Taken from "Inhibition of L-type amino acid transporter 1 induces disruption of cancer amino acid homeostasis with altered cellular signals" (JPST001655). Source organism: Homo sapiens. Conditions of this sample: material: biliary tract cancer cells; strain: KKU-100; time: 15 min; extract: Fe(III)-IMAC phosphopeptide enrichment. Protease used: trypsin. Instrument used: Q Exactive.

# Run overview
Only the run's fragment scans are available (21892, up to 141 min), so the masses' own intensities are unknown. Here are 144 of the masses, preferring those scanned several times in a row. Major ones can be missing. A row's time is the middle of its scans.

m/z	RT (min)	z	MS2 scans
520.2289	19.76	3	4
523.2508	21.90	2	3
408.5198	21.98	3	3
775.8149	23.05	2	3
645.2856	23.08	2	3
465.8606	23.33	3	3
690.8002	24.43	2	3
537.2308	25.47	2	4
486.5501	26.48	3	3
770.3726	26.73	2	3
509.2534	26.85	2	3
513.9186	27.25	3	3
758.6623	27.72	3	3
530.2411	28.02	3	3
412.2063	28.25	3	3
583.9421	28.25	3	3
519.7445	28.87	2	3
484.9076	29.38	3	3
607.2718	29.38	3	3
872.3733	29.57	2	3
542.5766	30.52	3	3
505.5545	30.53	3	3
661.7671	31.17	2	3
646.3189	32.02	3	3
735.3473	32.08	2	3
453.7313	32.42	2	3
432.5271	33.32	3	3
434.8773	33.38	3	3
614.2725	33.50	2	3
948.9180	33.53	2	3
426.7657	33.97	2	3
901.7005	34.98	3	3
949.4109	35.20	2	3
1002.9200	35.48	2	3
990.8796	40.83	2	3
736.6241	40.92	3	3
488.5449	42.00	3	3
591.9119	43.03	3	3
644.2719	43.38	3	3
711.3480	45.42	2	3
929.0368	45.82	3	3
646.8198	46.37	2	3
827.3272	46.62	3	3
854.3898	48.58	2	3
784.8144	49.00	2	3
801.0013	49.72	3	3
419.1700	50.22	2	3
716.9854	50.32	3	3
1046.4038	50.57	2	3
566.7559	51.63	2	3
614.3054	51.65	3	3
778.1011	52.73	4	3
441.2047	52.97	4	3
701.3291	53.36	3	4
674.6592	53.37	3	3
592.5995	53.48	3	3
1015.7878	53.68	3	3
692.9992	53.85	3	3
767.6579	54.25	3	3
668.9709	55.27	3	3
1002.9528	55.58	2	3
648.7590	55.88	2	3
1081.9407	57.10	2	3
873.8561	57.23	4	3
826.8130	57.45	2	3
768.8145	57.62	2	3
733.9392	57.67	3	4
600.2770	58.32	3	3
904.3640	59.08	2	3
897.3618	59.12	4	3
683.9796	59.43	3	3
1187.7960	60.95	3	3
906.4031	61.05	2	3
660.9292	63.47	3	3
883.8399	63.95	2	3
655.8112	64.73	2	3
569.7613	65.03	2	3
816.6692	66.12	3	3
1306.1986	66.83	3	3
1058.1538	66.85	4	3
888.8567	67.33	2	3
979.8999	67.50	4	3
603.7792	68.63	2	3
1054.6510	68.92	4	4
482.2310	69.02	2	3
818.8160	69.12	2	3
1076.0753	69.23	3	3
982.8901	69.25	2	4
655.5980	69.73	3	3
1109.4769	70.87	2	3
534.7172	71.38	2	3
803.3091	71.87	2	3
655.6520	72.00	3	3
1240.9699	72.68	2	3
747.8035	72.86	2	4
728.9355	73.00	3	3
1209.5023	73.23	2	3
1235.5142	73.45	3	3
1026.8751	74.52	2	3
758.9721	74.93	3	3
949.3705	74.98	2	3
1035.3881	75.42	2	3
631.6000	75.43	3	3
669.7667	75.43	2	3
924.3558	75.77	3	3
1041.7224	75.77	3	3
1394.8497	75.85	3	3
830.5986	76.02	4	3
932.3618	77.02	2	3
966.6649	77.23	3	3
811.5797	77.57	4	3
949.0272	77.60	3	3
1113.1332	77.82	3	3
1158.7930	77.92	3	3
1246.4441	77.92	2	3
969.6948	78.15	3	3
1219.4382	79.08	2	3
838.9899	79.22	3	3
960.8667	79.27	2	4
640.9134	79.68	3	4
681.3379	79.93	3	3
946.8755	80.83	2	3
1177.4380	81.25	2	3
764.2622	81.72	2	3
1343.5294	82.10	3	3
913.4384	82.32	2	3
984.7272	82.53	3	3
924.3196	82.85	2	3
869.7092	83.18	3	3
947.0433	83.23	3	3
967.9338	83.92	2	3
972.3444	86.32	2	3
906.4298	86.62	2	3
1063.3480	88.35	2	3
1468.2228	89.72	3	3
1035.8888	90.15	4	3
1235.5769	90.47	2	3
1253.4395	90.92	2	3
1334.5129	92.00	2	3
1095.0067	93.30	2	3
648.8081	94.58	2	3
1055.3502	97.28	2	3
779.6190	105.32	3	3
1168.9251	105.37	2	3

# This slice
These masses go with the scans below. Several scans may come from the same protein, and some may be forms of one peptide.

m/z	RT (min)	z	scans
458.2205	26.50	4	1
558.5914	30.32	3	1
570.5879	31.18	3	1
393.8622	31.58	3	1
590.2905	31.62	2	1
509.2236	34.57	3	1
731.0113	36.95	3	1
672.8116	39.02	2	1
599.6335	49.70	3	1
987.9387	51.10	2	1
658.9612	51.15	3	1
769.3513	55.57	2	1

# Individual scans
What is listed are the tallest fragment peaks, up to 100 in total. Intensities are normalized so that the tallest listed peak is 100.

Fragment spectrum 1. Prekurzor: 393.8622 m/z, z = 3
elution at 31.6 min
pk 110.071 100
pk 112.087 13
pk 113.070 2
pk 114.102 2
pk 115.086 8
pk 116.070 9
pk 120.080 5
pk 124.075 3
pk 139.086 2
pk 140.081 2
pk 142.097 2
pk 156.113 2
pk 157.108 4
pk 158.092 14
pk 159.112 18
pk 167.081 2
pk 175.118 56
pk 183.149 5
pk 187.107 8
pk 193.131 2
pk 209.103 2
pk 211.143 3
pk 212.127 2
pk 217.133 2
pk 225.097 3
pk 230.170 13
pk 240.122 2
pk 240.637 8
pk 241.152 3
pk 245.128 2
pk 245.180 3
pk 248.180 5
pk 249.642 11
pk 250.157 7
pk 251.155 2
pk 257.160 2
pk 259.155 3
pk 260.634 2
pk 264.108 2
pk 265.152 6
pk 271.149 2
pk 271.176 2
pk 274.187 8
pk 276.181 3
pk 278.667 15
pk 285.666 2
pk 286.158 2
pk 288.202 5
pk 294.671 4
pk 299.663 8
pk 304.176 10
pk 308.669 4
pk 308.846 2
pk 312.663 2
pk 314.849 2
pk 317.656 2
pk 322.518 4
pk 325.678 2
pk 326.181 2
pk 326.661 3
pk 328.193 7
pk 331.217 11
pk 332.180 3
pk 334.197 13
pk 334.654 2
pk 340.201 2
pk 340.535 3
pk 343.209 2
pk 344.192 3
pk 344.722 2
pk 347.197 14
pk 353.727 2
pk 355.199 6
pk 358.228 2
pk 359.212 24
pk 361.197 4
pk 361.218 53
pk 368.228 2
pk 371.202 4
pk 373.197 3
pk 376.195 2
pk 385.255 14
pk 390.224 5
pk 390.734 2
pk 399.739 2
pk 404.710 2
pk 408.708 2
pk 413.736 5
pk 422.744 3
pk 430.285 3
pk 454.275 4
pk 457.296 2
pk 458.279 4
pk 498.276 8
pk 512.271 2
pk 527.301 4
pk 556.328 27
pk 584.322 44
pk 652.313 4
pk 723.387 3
First choice: (tmt)-EVS(ph)GHSVR
P(correct): 0.99
Other possibilities: none
Ions assigned:
mz,ion
110.071,immonium H
112.087,immonium R-NH3
157.108,y1-H2O
158.092,y1-NH3
159.112,internal-SV-CO
175.118,y1
187.107,internal-SV
225.097,internal-HS
230.170,tag ion
240.637,y4-H2O²⁺
249.642,y4²⁺
257.160,y2-NH3
274.187,y2
312.663,y6-H3PO4²⁺
331.217,a1
343.209,y3-H2O
344.192,y3-NH3
359.212,b1
361.218,y3
404.710,b6-H3PO4²⁺
430.285,a2
458.279,b2
498.276,y4
527.301,b3-H3PO4
584.322,b4-H3PO4
723.387,y7-H3PO4

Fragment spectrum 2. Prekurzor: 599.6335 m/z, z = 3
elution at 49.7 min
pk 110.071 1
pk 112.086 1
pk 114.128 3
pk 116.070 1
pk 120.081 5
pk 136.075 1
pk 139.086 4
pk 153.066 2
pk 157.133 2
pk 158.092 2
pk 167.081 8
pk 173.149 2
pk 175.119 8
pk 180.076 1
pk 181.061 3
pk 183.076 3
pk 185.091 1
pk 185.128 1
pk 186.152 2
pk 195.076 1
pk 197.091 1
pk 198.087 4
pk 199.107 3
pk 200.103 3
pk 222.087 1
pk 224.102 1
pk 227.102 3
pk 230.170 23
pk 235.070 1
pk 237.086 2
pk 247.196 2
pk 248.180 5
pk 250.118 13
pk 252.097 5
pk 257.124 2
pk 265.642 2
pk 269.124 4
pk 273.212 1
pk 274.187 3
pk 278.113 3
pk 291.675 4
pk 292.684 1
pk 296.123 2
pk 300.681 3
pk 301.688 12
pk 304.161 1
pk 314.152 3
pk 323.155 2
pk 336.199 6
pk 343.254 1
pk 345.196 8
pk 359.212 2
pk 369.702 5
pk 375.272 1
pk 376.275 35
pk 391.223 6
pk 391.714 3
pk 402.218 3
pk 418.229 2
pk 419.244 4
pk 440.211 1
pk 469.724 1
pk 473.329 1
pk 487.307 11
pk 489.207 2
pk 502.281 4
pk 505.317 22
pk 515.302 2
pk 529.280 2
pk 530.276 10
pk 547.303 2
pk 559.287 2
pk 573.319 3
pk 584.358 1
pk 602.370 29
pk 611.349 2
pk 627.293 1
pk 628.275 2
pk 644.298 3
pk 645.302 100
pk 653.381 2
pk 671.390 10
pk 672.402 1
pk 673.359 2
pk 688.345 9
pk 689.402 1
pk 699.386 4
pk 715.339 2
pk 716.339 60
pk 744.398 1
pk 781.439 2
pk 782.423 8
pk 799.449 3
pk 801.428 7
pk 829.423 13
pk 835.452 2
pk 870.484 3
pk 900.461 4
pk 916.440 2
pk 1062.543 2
First choice: (tmt)-DGQDAIAQS(ph)PEK(tmt)
P(correct): 0.99
Other possibilities: none
Ions assigned:
mz,ion
157.133,internal-AI-CO
185.128,internal-AI
199.107,internal-PE-CO
200.103,internal-AQ
227.102,internal-PE
230.170,tag ion
292.684,y3-H2O²⁺
301.688,y3²⁺
336.199,y4-H3PO4²⁺
345.196,b1
376.275,y1
402.218,b2
440.211,y5-H2O²⁺
487.307,y2-H2O
502.281,a3
505.317,y2
530.276,b3
584.358,y3-H2O
602.370,y3
627.293,b4-H2O
628.275,b4-NH3
645.302,b4
671.390,y4-H3PO4
688.345,a5
716.339,b5
799.449,y5-H3PO4
801.428,a6
829.423,b6
870.484,y6-H3PO4
900.461,b7

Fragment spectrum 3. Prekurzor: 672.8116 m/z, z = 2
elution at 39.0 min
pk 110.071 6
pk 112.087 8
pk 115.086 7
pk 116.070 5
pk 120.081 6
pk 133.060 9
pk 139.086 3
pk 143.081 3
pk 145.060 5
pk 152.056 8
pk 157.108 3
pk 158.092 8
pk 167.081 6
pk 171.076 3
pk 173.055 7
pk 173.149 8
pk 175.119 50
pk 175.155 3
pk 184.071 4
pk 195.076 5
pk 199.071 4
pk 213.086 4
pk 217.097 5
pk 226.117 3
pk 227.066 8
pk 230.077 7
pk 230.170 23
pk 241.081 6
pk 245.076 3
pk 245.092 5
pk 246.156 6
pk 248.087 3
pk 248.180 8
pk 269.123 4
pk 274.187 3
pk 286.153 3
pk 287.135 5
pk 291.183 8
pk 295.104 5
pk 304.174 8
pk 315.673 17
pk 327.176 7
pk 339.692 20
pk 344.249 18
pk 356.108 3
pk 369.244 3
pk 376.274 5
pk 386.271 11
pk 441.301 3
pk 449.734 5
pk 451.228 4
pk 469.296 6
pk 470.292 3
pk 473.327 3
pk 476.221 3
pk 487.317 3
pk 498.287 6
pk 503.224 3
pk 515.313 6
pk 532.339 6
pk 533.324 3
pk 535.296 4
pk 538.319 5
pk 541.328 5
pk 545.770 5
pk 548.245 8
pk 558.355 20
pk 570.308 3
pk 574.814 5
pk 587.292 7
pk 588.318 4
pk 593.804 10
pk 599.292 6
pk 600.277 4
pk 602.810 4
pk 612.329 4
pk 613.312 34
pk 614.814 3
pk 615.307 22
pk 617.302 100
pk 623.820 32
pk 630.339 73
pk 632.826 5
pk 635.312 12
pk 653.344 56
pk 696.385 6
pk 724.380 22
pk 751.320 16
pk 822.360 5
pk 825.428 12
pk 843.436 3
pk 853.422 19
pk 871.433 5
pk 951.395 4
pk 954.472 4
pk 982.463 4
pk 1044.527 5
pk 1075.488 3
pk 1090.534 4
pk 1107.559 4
First choice: (tmt)-REDPS(ph)FER
P(correct): 0.95
Other possibilities: none
Ions assigned:
mz,ion
112.087,immonium R-NH3
120.081,immonium F
157.108,y1-H2O
158.092,y1-NH3
175.119,y1
230.170,tag ion
286.153,y2-H2O
287.135,y2-NH3
386.271,b1
451.228,y3
487.317,a2
498.287,b2-NH3
515.313,b2
612.329,b3-H2O
613.312,b3-NH3
617.302,y5-H3PO4
623.820,precursor-H3PO4²⁺
630.339,b3

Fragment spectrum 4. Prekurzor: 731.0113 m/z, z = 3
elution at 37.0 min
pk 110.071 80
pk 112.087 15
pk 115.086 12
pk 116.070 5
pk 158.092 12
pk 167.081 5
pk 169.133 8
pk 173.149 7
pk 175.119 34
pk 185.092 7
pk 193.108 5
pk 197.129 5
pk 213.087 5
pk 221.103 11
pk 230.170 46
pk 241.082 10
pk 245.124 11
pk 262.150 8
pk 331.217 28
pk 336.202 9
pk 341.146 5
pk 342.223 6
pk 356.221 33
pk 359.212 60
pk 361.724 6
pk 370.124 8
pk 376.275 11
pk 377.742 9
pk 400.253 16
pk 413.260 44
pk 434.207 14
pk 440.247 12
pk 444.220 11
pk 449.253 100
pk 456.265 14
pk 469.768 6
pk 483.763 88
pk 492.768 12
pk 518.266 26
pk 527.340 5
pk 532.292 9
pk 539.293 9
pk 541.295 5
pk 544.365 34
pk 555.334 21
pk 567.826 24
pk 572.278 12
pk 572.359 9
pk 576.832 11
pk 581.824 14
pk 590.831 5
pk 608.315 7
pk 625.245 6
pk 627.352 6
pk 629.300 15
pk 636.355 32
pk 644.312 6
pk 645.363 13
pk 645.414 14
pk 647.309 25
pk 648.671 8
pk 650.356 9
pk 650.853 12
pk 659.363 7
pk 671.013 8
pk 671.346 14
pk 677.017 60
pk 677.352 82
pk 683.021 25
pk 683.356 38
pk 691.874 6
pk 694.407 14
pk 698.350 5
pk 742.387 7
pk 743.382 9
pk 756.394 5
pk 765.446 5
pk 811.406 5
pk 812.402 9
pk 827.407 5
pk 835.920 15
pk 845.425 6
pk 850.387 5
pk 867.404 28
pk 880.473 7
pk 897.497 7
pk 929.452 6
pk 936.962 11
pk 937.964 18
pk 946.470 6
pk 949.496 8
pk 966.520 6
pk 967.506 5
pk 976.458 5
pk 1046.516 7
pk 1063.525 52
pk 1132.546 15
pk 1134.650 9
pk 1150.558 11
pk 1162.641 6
First choice: (tmt)-EPVRADS(ph)PVHM(ox)EQQSR
P(correct): 0.99
Other possibilities: none
Ions assigned:
mz,ion
110.071,immonium H
112.087,immonium R-NH3
158.092,y1-NH3
169.133,internal-PV-CO
175.119,y1
197.129,internal-PV
230.170,tag ion
245.124,y2-NH3
262.150,y2
331.217,a1
356.221,b4²⁺
359.212,b1
440.247,b6-H2O²⁺
449.253,b6²⁺
456.265,b2
483.763,b7-H3PO4²⁺
518.266,y4
527.340,a3
532.292,b8-H3PO4²⁺
539.293,internal-PVRAD
555.334,b3
572.278,b8-H2O²⁺
581.824,b9-H3PO4²⁺
629.300,y5-H2O
647.309,y5
650.356,b10-H3PO4²⁺
650.853,b10-H3PO4²⁺ M+1
694.407,b4-NH3
698.350,precursor-H3PO4³⁺
765.446,b5-NH3
867.404,y7-CH4SO
880.473,b6-NH3
897.497,b6
966.520,b7-H3PO4
1063.525,y9-CH4SO
1162.641,b9-H3PO4

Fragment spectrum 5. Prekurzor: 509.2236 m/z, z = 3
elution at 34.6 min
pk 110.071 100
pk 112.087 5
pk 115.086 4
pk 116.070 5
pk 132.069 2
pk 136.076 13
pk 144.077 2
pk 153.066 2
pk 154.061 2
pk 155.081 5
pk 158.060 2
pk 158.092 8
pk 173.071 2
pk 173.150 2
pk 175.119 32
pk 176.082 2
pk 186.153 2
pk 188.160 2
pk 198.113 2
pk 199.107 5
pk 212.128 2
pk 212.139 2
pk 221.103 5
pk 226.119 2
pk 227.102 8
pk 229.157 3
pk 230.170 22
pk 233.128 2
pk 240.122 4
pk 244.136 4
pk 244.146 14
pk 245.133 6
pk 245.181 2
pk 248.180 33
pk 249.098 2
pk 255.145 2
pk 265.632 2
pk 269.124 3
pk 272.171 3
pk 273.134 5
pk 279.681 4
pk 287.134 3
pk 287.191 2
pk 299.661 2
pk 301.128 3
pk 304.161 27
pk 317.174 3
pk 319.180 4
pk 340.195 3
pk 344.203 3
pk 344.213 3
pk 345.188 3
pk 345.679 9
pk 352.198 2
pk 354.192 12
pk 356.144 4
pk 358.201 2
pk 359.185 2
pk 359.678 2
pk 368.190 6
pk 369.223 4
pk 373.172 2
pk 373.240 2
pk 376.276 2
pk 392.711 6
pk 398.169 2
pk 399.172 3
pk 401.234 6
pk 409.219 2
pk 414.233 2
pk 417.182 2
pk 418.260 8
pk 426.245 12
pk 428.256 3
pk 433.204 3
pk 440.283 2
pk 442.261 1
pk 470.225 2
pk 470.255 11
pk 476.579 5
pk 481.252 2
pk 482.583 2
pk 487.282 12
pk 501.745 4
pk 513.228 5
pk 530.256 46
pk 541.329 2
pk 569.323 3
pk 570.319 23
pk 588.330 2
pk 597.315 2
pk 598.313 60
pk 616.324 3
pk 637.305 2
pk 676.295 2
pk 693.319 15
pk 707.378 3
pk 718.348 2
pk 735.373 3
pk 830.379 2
First choice: (tmt)-GGGS(ph)QHYPEER
P(correct): 0.99
Other possibilities: none
Ions assigned:
mz,ion
110.071,immonium H
112.087,immonium R-NH3
136.076,immonium Y
158.092,y1-NH3
175.119,y1
199.107,internal-PE-CO
227.102,internal-PE
230.170,tag ion
265.632,y4²⁺
273.134,internal-HY-CO
287.134,y2-NH3
287.191,b1
301.128,internal-HY
304.161,y2
344.213,b2
356.144,internal-PEE
368.190,b6-H3PO4²⁺
373.240,a3
401.234,b3
417.182,b6²⁺
433.204,y3
470.255,b4-H3PO4
513.228,y4-NH3
530.256,y4
598.313,b5-H3PO4
676.295,y5-NH3
693.319,y5
735.373,b6-H3PO4
830.379,y6

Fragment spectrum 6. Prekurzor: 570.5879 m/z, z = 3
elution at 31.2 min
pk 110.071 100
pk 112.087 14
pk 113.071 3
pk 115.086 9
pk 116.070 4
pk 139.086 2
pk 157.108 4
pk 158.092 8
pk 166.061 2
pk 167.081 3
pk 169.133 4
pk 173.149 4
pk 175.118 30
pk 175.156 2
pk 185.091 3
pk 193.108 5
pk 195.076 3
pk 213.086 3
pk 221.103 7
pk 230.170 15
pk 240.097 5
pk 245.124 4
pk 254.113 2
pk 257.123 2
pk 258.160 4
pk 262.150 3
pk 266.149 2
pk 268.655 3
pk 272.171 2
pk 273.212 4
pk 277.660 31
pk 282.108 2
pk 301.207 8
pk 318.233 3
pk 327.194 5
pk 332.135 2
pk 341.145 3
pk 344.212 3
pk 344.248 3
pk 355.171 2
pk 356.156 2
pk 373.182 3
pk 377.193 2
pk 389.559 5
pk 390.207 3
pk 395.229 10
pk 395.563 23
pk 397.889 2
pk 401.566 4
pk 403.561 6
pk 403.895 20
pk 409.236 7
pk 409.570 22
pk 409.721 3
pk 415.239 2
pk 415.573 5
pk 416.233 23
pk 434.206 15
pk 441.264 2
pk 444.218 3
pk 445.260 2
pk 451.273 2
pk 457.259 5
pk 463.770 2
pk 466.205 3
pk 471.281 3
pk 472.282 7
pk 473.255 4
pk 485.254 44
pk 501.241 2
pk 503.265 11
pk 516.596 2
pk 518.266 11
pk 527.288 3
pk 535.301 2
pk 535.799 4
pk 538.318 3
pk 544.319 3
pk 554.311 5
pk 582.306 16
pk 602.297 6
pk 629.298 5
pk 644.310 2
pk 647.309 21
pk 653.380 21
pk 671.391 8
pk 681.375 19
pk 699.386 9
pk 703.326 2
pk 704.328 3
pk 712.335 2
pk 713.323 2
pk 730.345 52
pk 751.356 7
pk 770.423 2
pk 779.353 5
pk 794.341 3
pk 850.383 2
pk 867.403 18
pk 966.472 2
Compared with scan 4, the neutral mass is about 481.27 Da lighter. The peaks in common include scan 4's y1, y2, y4 and y5. Shifted by that mass: that scan's b6 to 416.233 (b2 here).
First choice: (tmt)-ADS(ph)PVHM(ox)EQQSR
P(correct): 0.99
Other possibilities: none
Ions assigned:
mz,ion
110.071,immonium H
112.087,immonium R-NH3
157.108,y1-H2O
158.092,y1-NH3
175.118,y1
230.170,tag ion
245.124,y2-NH3
262.150,y2
273.212,a1
301.207,b1
373.182,y3-NH3
390.207,y3
409.721,b6-H3PO4²⁺
416.233,b2
434.206,y7-CH4SO²⁺
466.205,y7²⁺
485.254,b3-H3PO4
501.241,y4-NH3
518.266,y4
582.306,b4-H3PO4
629.298,y5-H2O
647.309,y5
681.375,b5-H3PO4
730.345,y6-CH4SO
751.356,a5
779.353,b5
794.341,y6
867.403,y7-CH4SO
966.472,y8-CH4SO

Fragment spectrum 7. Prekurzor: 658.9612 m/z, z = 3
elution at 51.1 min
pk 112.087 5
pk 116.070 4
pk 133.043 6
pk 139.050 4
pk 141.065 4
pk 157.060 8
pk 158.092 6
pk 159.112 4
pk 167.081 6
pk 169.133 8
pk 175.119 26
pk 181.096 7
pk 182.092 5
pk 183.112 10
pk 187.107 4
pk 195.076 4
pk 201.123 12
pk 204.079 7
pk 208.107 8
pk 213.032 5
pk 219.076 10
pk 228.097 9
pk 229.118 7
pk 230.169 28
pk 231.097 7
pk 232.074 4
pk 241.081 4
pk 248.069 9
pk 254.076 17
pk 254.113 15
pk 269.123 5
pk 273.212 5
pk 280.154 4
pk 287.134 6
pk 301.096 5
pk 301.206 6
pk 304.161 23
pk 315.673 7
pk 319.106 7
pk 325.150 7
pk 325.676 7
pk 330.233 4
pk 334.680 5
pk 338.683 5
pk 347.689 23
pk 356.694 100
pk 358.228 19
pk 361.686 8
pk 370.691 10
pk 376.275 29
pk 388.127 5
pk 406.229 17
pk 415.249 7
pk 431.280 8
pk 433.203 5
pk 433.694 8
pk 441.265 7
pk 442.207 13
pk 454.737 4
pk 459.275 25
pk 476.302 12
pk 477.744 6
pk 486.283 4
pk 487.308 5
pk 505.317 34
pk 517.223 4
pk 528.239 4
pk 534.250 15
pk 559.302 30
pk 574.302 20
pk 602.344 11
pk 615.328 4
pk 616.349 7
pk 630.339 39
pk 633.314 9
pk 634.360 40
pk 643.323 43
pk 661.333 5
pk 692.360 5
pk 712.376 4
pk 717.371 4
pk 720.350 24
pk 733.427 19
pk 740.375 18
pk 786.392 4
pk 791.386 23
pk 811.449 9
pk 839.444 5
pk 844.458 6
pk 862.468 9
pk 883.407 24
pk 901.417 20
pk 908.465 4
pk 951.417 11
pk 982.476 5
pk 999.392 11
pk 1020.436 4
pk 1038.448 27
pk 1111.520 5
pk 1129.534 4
First choice: (tmt)-AGTDS(ph)PVSC(cam)ASVTEER
P(correct): 0.99
Other possibilities: none
Ions assigned:
mz,ion
112.087,immonium R-NH3
133.043,immonium C(cam)
158.092,y1-NH3
175.119,y1
230.169,tag ion
273.212,a1
287.134,y2-NH3
301.096,internal-SC(cam)A-H2O
301.206,b1
304.161,y2
319.106,internal-SC(cam)A
330.233,a2
358.228,b2
431.280,a3
433.203,y3
441.265,b3-H2O
459.275,b3
517.223,y4-NH3
534.250,y4
574.302,b4
633.314,y5
643.323,b5-H3PO4
720.350,y6
740.375,b6-H3PO4
791.386,y7
839.444,b7-H3PO4
951.417,y8
1020.436,y9-H2O
1038.448,y9

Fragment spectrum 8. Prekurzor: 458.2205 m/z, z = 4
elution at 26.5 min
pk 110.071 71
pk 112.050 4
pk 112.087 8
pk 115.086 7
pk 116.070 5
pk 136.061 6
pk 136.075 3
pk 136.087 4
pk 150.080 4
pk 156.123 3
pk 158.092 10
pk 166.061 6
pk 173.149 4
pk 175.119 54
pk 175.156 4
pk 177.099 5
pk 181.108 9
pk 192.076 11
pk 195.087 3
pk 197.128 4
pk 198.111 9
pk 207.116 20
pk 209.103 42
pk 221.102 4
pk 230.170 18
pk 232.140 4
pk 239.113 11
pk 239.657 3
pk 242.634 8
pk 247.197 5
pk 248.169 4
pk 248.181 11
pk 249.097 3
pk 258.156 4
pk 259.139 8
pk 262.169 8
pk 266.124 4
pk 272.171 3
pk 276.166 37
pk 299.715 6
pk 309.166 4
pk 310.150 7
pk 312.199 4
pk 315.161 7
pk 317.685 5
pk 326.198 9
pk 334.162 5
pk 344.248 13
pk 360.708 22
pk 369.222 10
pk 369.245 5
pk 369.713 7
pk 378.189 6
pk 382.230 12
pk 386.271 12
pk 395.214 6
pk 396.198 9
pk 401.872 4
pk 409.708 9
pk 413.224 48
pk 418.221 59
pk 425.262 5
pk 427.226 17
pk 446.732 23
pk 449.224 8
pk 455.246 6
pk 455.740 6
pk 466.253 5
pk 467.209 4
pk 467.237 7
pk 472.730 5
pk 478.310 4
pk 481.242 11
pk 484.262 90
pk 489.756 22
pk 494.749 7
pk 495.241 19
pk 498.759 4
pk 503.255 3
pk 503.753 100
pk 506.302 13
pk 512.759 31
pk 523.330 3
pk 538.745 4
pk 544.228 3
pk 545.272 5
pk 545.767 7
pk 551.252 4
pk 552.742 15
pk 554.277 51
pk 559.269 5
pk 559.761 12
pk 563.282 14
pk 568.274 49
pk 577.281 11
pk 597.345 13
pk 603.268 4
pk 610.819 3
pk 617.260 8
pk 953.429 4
First choice: (tmt)-RHQS(ph)DGNEIAHTR
P(correct): 0.99
Other possibilities: none
Ions assigned:
mz,ion
110.071,immonium H
112.087,immonium R-NH3
158.092,y1-NH3
175.119,y1
181.108,internal-AH-CO
198.111,y3-H2O²⁺
207.116,y3²⁺
209.103,internal-AH
221.102,internal-HT-H2O
230.170,tag ion
239.113,internal-HT
242.634,y4²⁺
258.156,y2-H2O
259.139,y2-NH3
262.169,b2²⁺
266.124,internal-HQ
276.166,y2
310.150,internal-AHT
317.685,b3-NH3²⁺
326.198,b3²⁺
360.708,b4-H3PO4²⁺
386.271,b1
395.214,y3-H2O
396.198,y3-NH3
413.224,y3
418.221,b5-H3PO4²⁺
446.732,b6-H3PO4²⁺
466.253,y4-H2O
467.209,b5²⁺
467.237,y4-NH3
484.262,y4
503.753,b7-H3PO4²⁺
506.302,b2-NH3
523.330,b2
544.228,b7-NH3²⁺
552.742,b7²⁺
568.274,b8-H3PO4²⁺
597.345,y5
617.260,b8²⁺

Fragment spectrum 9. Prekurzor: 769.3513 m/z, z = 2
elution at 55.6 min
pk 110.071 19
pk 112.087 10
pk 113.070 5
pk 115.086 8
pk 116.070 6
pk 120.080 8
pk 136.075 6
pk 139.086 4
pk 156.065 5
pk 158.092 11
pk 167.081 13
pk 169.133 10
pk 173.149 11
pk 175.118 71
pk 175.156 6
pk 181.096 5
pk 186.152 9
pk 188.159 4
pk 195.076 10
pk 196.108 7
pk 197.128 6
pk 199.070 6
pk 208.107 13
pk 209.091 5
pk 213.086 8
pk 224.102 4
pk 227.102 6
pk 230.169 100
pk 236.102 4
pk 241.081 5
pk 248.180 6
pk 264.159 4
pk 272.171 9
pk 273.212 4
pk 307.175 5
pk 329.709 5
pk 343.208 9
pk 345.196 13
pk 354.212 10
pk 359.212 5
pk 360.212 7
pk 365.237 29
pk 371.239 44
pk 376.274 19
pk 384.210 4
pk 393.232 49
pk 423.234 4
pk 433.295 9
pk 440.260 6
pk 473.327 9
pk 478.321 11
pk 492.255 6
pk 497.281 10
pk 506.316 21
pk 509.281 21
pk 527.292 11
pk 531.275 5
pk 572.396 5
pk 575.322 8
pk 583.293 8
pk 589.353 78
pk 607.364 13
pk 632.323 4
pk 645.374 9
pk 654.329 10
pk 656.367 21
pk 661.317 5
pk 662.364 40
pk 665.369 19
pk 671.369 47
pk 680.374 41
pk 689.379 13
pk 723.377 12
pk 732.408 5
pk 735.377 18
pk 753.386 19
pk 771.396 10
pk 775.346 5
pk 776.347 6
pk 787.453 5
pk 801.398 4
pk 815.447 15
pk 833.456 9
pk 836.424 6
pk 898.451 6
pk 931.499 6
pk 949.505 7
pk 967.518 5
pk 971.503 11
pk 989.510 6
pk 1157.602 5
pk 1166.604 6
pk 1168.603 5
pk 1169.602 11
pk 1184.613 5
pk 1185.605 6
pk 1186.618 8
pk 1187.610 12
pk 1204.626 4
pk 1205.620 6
First choice: (tmt)-YIT(ph)PESS(ph)PVR
P(correct): 0.95
Other possibilities: none
Ions assigned:
mz,ion
112.087,immonium R-NH3
136.075,immonium Y
158.092,y1-NH3
175.118,y1
230.169,tag ion
354.212,y3-NH3
365.237,a1
371.239,y3
393.232,b1
440.260,y4-H3PO4
478.321,a2
506.316,b2
527.292,y5-H3PO4
589.353,b3-H3PO4
753.386,y7-H3PO4
815.447,b5-H3PO4

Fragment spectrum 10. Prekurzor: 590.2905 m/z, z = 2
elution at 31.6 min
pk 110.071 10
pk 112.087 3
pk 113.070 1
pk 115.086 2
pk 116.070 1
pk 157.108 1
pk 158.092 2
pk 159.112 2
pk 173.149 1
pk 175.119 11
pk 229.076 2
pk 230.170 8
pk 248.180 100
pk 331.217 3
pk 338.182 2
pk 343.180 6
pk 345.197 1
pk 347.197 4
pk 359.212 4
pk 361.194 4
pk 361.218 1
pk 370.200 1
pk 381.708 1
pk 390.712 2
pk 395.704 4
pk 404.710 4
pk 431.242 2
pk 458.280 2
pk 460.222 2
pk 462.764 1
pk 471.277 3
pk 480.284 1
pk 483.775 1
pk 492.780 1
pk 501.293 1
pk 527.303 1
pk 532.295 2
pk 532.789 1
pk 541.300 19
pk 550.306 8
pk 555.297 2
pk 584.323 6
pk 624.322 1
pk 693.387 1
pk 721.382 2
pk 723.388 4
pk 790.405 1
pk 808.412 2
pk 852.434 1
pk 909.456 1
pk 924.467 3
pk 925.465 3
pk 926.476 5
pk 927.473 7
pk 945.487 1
The same neutral mass as scan 1, in a different charge state and at about the same time. Shared peaks include that scan's b1, b2, y1 and y3.
First choice: (tmt)-EVS(ph)GHSVR
P(correct): 0.99
Other possibilities: none
Ions assigned:
mz,ion
110.071,immonium H
112.087,immonium R-NH3
157.108,y1-H2O
158.092,y1-NH3
175.119,y1
230.170,tag ion
331.217,a1
359.212,b1
361.194,b5-H3PO4²⁺
361.218,y3
404.710,b6-H3PO4²⁺
458.280,b2
527.303,b3-H3PO4
541.300,precursor-H3PO4²⁺
555.297,y5
584.323,b4-H3PO4
624.322,y6-H3PO4
721.382,b5-H3PO4
723.388,y7-H3PO4
808.412,b6-H3PO4

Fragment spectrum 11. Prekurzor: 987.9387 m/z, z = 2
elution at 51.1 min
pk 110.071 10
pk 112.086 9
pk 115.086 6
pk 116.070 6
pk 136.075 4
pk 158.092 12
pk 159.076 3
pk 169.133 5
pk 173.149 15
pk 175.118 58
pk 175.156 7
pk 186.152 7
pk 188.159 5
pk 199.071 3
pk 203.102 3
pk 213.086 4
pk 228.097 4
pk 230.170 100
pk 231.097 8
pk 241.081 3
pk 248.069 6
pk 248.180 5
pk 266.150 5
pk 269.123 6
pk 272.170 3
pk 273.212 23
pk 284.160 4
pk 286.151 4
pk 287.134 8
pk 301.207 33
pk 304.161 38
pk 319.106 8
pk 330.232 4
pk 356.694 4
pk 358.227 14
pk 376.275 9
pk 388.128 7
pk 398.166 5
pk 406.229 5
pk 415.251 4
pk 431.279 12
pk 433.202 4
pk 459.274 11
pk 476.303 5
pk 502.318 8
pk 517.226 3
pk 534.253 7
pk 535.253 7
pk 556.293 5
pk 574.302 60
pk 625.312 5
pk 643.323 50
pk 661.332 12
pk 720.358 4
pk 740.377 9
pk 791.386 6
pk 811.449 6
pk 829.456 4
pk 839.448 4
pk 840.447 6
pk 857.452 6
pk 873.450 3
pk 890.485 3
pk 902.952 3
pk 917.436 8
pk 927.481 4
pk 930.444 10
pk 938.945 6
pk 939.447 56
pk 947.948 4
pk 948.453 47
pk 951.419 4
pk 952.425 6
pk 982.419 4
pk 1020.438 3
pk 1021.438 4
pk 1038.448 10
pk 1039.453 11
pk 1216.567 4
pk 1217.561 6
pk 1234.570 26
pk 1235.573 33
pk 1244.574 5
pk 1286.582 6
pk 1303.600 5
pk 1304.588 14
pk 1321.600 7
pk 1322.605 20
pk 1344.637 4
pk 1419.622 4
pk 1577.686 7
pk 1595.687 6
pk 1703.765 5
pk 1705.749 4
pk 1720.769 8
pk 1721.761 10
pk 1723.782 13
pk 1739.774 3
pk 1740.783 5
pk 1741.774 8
Same neutral mass as scan 7, at another charge and at about the same time. Recurring here: scan 7's b4, y1, y2, y3, y4, y7, y8 and y9.
First choice: (tmt)-AGTDS(ph)PVSC(cam)ASVTEER
P(correct): 0.95
Other possibilities: none
Ions assigned:
mz,ion
112.086,immonium R-NH3
158.092,y1-NH3
159.076,internal-GT
175.118,y1
203.102,internal-TE-CO
213.086,internal-TE-H2O
230.170,tag ion
231.097,internal-TE
248.069,internal-SC(cam)
266.150,internal-PVS-H2O
273.212,a1
284.160,internal-PVS
286.151,y2-H2O
287.134,y2-NH3
301.207,b1
304.161,y2
319.106,internal-SC(cam)A
330.232,a2
358.227,b2
431.279,a3
433.202,y3
459.274,b3
517.226,y4-NH3
534.253,y4
556.293,b4-H2O
574.302,b4
643.323,b5-H3PO4
740.377,b6-H3PO4
791.386,y7
839.448,b7-H3PO4
938.945,precursor-H3PO4²⁺
951.419,y8
1020.438,y9-H2O
1021.438,y9-H2O M+1
1038.448,y9
1039.453,y9 M+1
1216.567,y11-H2O
1234.570,y11
1235.573,y11 M+1
1244.574,b11-H3PO4
1303.600,y12-H3PO4

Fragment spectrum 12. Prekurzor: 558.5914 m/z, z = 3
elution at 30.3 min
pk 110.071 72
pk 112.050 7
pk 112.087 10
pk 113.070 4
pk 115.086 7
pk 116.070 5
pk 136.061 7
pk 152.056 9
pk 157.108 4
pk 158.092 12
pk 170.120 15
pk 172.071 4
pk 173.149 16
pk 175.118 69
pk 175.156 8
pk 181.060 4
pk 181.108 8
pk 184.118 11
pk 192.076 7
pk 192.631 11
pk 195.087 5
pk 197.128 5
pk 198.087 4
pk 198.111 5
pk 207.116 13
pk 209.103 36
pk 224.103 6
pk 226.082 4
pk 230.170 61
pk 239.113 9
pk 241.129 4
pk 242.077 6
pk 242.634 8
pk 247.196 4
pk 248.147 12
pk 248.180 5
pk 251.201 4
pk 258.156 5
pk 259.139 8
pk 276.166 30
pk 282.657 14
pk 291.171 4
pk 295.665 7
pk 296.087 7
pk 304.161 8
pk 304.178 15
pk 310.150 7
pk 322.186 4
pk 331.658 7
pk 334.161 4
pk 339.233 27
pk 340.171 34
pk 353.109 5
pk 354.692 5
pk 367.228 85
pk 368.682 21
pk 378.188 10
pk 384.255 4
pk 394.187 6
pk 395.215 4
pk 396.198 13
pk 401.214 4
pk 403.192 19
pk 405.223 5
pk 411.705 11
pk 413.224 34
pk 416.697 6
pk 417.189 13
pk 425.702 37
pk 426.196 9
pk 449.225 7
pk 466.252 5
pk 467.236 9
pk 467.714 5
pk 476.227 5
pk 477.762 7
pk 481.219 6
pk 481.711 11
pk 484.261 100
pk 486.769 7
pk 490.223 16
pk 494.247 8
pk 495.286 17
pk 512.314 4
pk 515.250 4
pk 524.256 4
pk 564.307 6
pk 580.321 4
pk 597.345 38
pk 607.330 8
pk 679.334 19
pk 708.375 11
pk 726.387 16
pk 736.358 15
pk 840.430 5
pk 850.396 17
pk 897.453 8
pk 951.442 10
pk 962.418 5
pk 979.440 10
Compared with scan 8, the neutral mass is about 156.10 Da lighter. Shared peaks include scan 8's y1, y2, y3, y3²⁺, y4, y4²⁺ and y5. Shifted by that mass, divided by the ion's charge: that scan's b2 to 367.228 (b1 here), b2²⁺ to 184.118 (b1²⁺ here), b3²⁺ to 248.147 (b2²⁺ here).
First choice: (tmt)-HQS(ph)DGNEIAHTR
P(correct): 0.99
Other possibilities: none
Ions assigned:
mz,ion
110.071,immonium H
112.087,immonium R-NH3
157.108,y1-H2O
158.092,y1-NH3
172.071,internal-GN
175.118,y1
181.108,internal-AH-CO
184.118,b1²⁺
198.111,y3-H2O²⁺
207.116,y3²⁺
209.103,internal-AH
230.170,tag ion
239.113,internal-HT
242.634,y4²⁺
248.147,b2²⁺
258.156,y2-H2O
259.139,y2-NH3
276.166,y2
282.657,b3-H3PO4²⁺
310.150,internal-AHT
322.186,internal-IAH
339.233,a1
340.171,b4-H3PO4²⁺
354.692,y6-H2O²⁺
367.228,b1
368.682,b5-H3PO4²⁺
395.215,y3-H2O
396.198,y3-NH3
413.224,y3
425.702,b6-H3PO4²⁺
449.225,y8²⁺
466.252,y4-H2O
467.236,y4-NH3
484.261,y4
490.223,b7-H3PO4²⁺
495.286,b2
564.307,b3-H3PO4
580.321,y5-NH3
597.345,y5
679.334,b4-H3PO4
708.375,y6-H2O
726.387,y6
736.358,b5-H3PO4
840.430,y7
850.396,b6-H3PO4
897.453,y8
979.440,b7-H3PO4

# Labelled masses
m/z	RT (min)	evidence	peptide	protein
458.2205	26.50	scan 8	(tmt)-RHQS(ph)DGNEIAHTR	SIPA1L1
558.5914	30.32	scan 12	(tmt)-HQS(ph)DGNEIAHTR	SIPA1L1
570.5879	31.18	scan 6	(tmt)-ADS(ph)PVHM(ox)EQQSR	MED26
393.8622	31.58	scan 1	(tmt)-EVS(ph)GHSVR	SLTM
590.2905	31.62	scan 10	(tmt)-EVS(ph)GHSVR	SLTM
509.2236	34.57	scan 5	(tmt)-GGGS(ph)QHYPEER	SLTM
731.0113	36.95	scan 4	(tmt)-EPVRADS(ph)PVHM(ox)EQQSR	MED26
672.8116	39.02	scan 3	(tmt)-REDPS(ph)FER	SLTM
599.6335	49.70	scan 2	(tmt)-DGQDAIAQS(ph)PEK(tmt)	SLTM
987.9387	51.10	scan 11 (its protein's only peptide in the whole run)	(tmt)-AGTDS(ph)PVSC(cam)ASVTEER	CDCA2 (rests on one peptide)
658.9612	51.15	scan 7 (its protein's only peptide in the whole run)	(tmt)-AGTDS(ph)PVSC(cam)ASVTEER	CDCA2 (rests on one peptide)
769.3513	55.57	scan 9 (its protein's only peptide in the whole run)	(tmt)-YIT(ph)PESS(ph)PVR	TBC1D16 (rests on one peptide)

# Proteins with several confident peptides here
- Scans 1, 2, 3, 5 and 10: 4 peptides of SAFB-like transcription modulator (SLTM, Q9NWH9). These scans cover residues 281-292, 811-818, 907-914 and 941-951 of its 1034 residues.
- Scans 4 and 6: 2 peptides of Mediator of RNA polymerase II transcription subunit 26 (MED26, O95402). These scans cover residues 441-456 of its 600 residues.
- Scans 8 and 12: 2 peptides of Signal-induced proliferation-associated 1-like protein 1 (SIPA1L1, O43166). These scans cover residues 1505-1517 of its 1804 residues.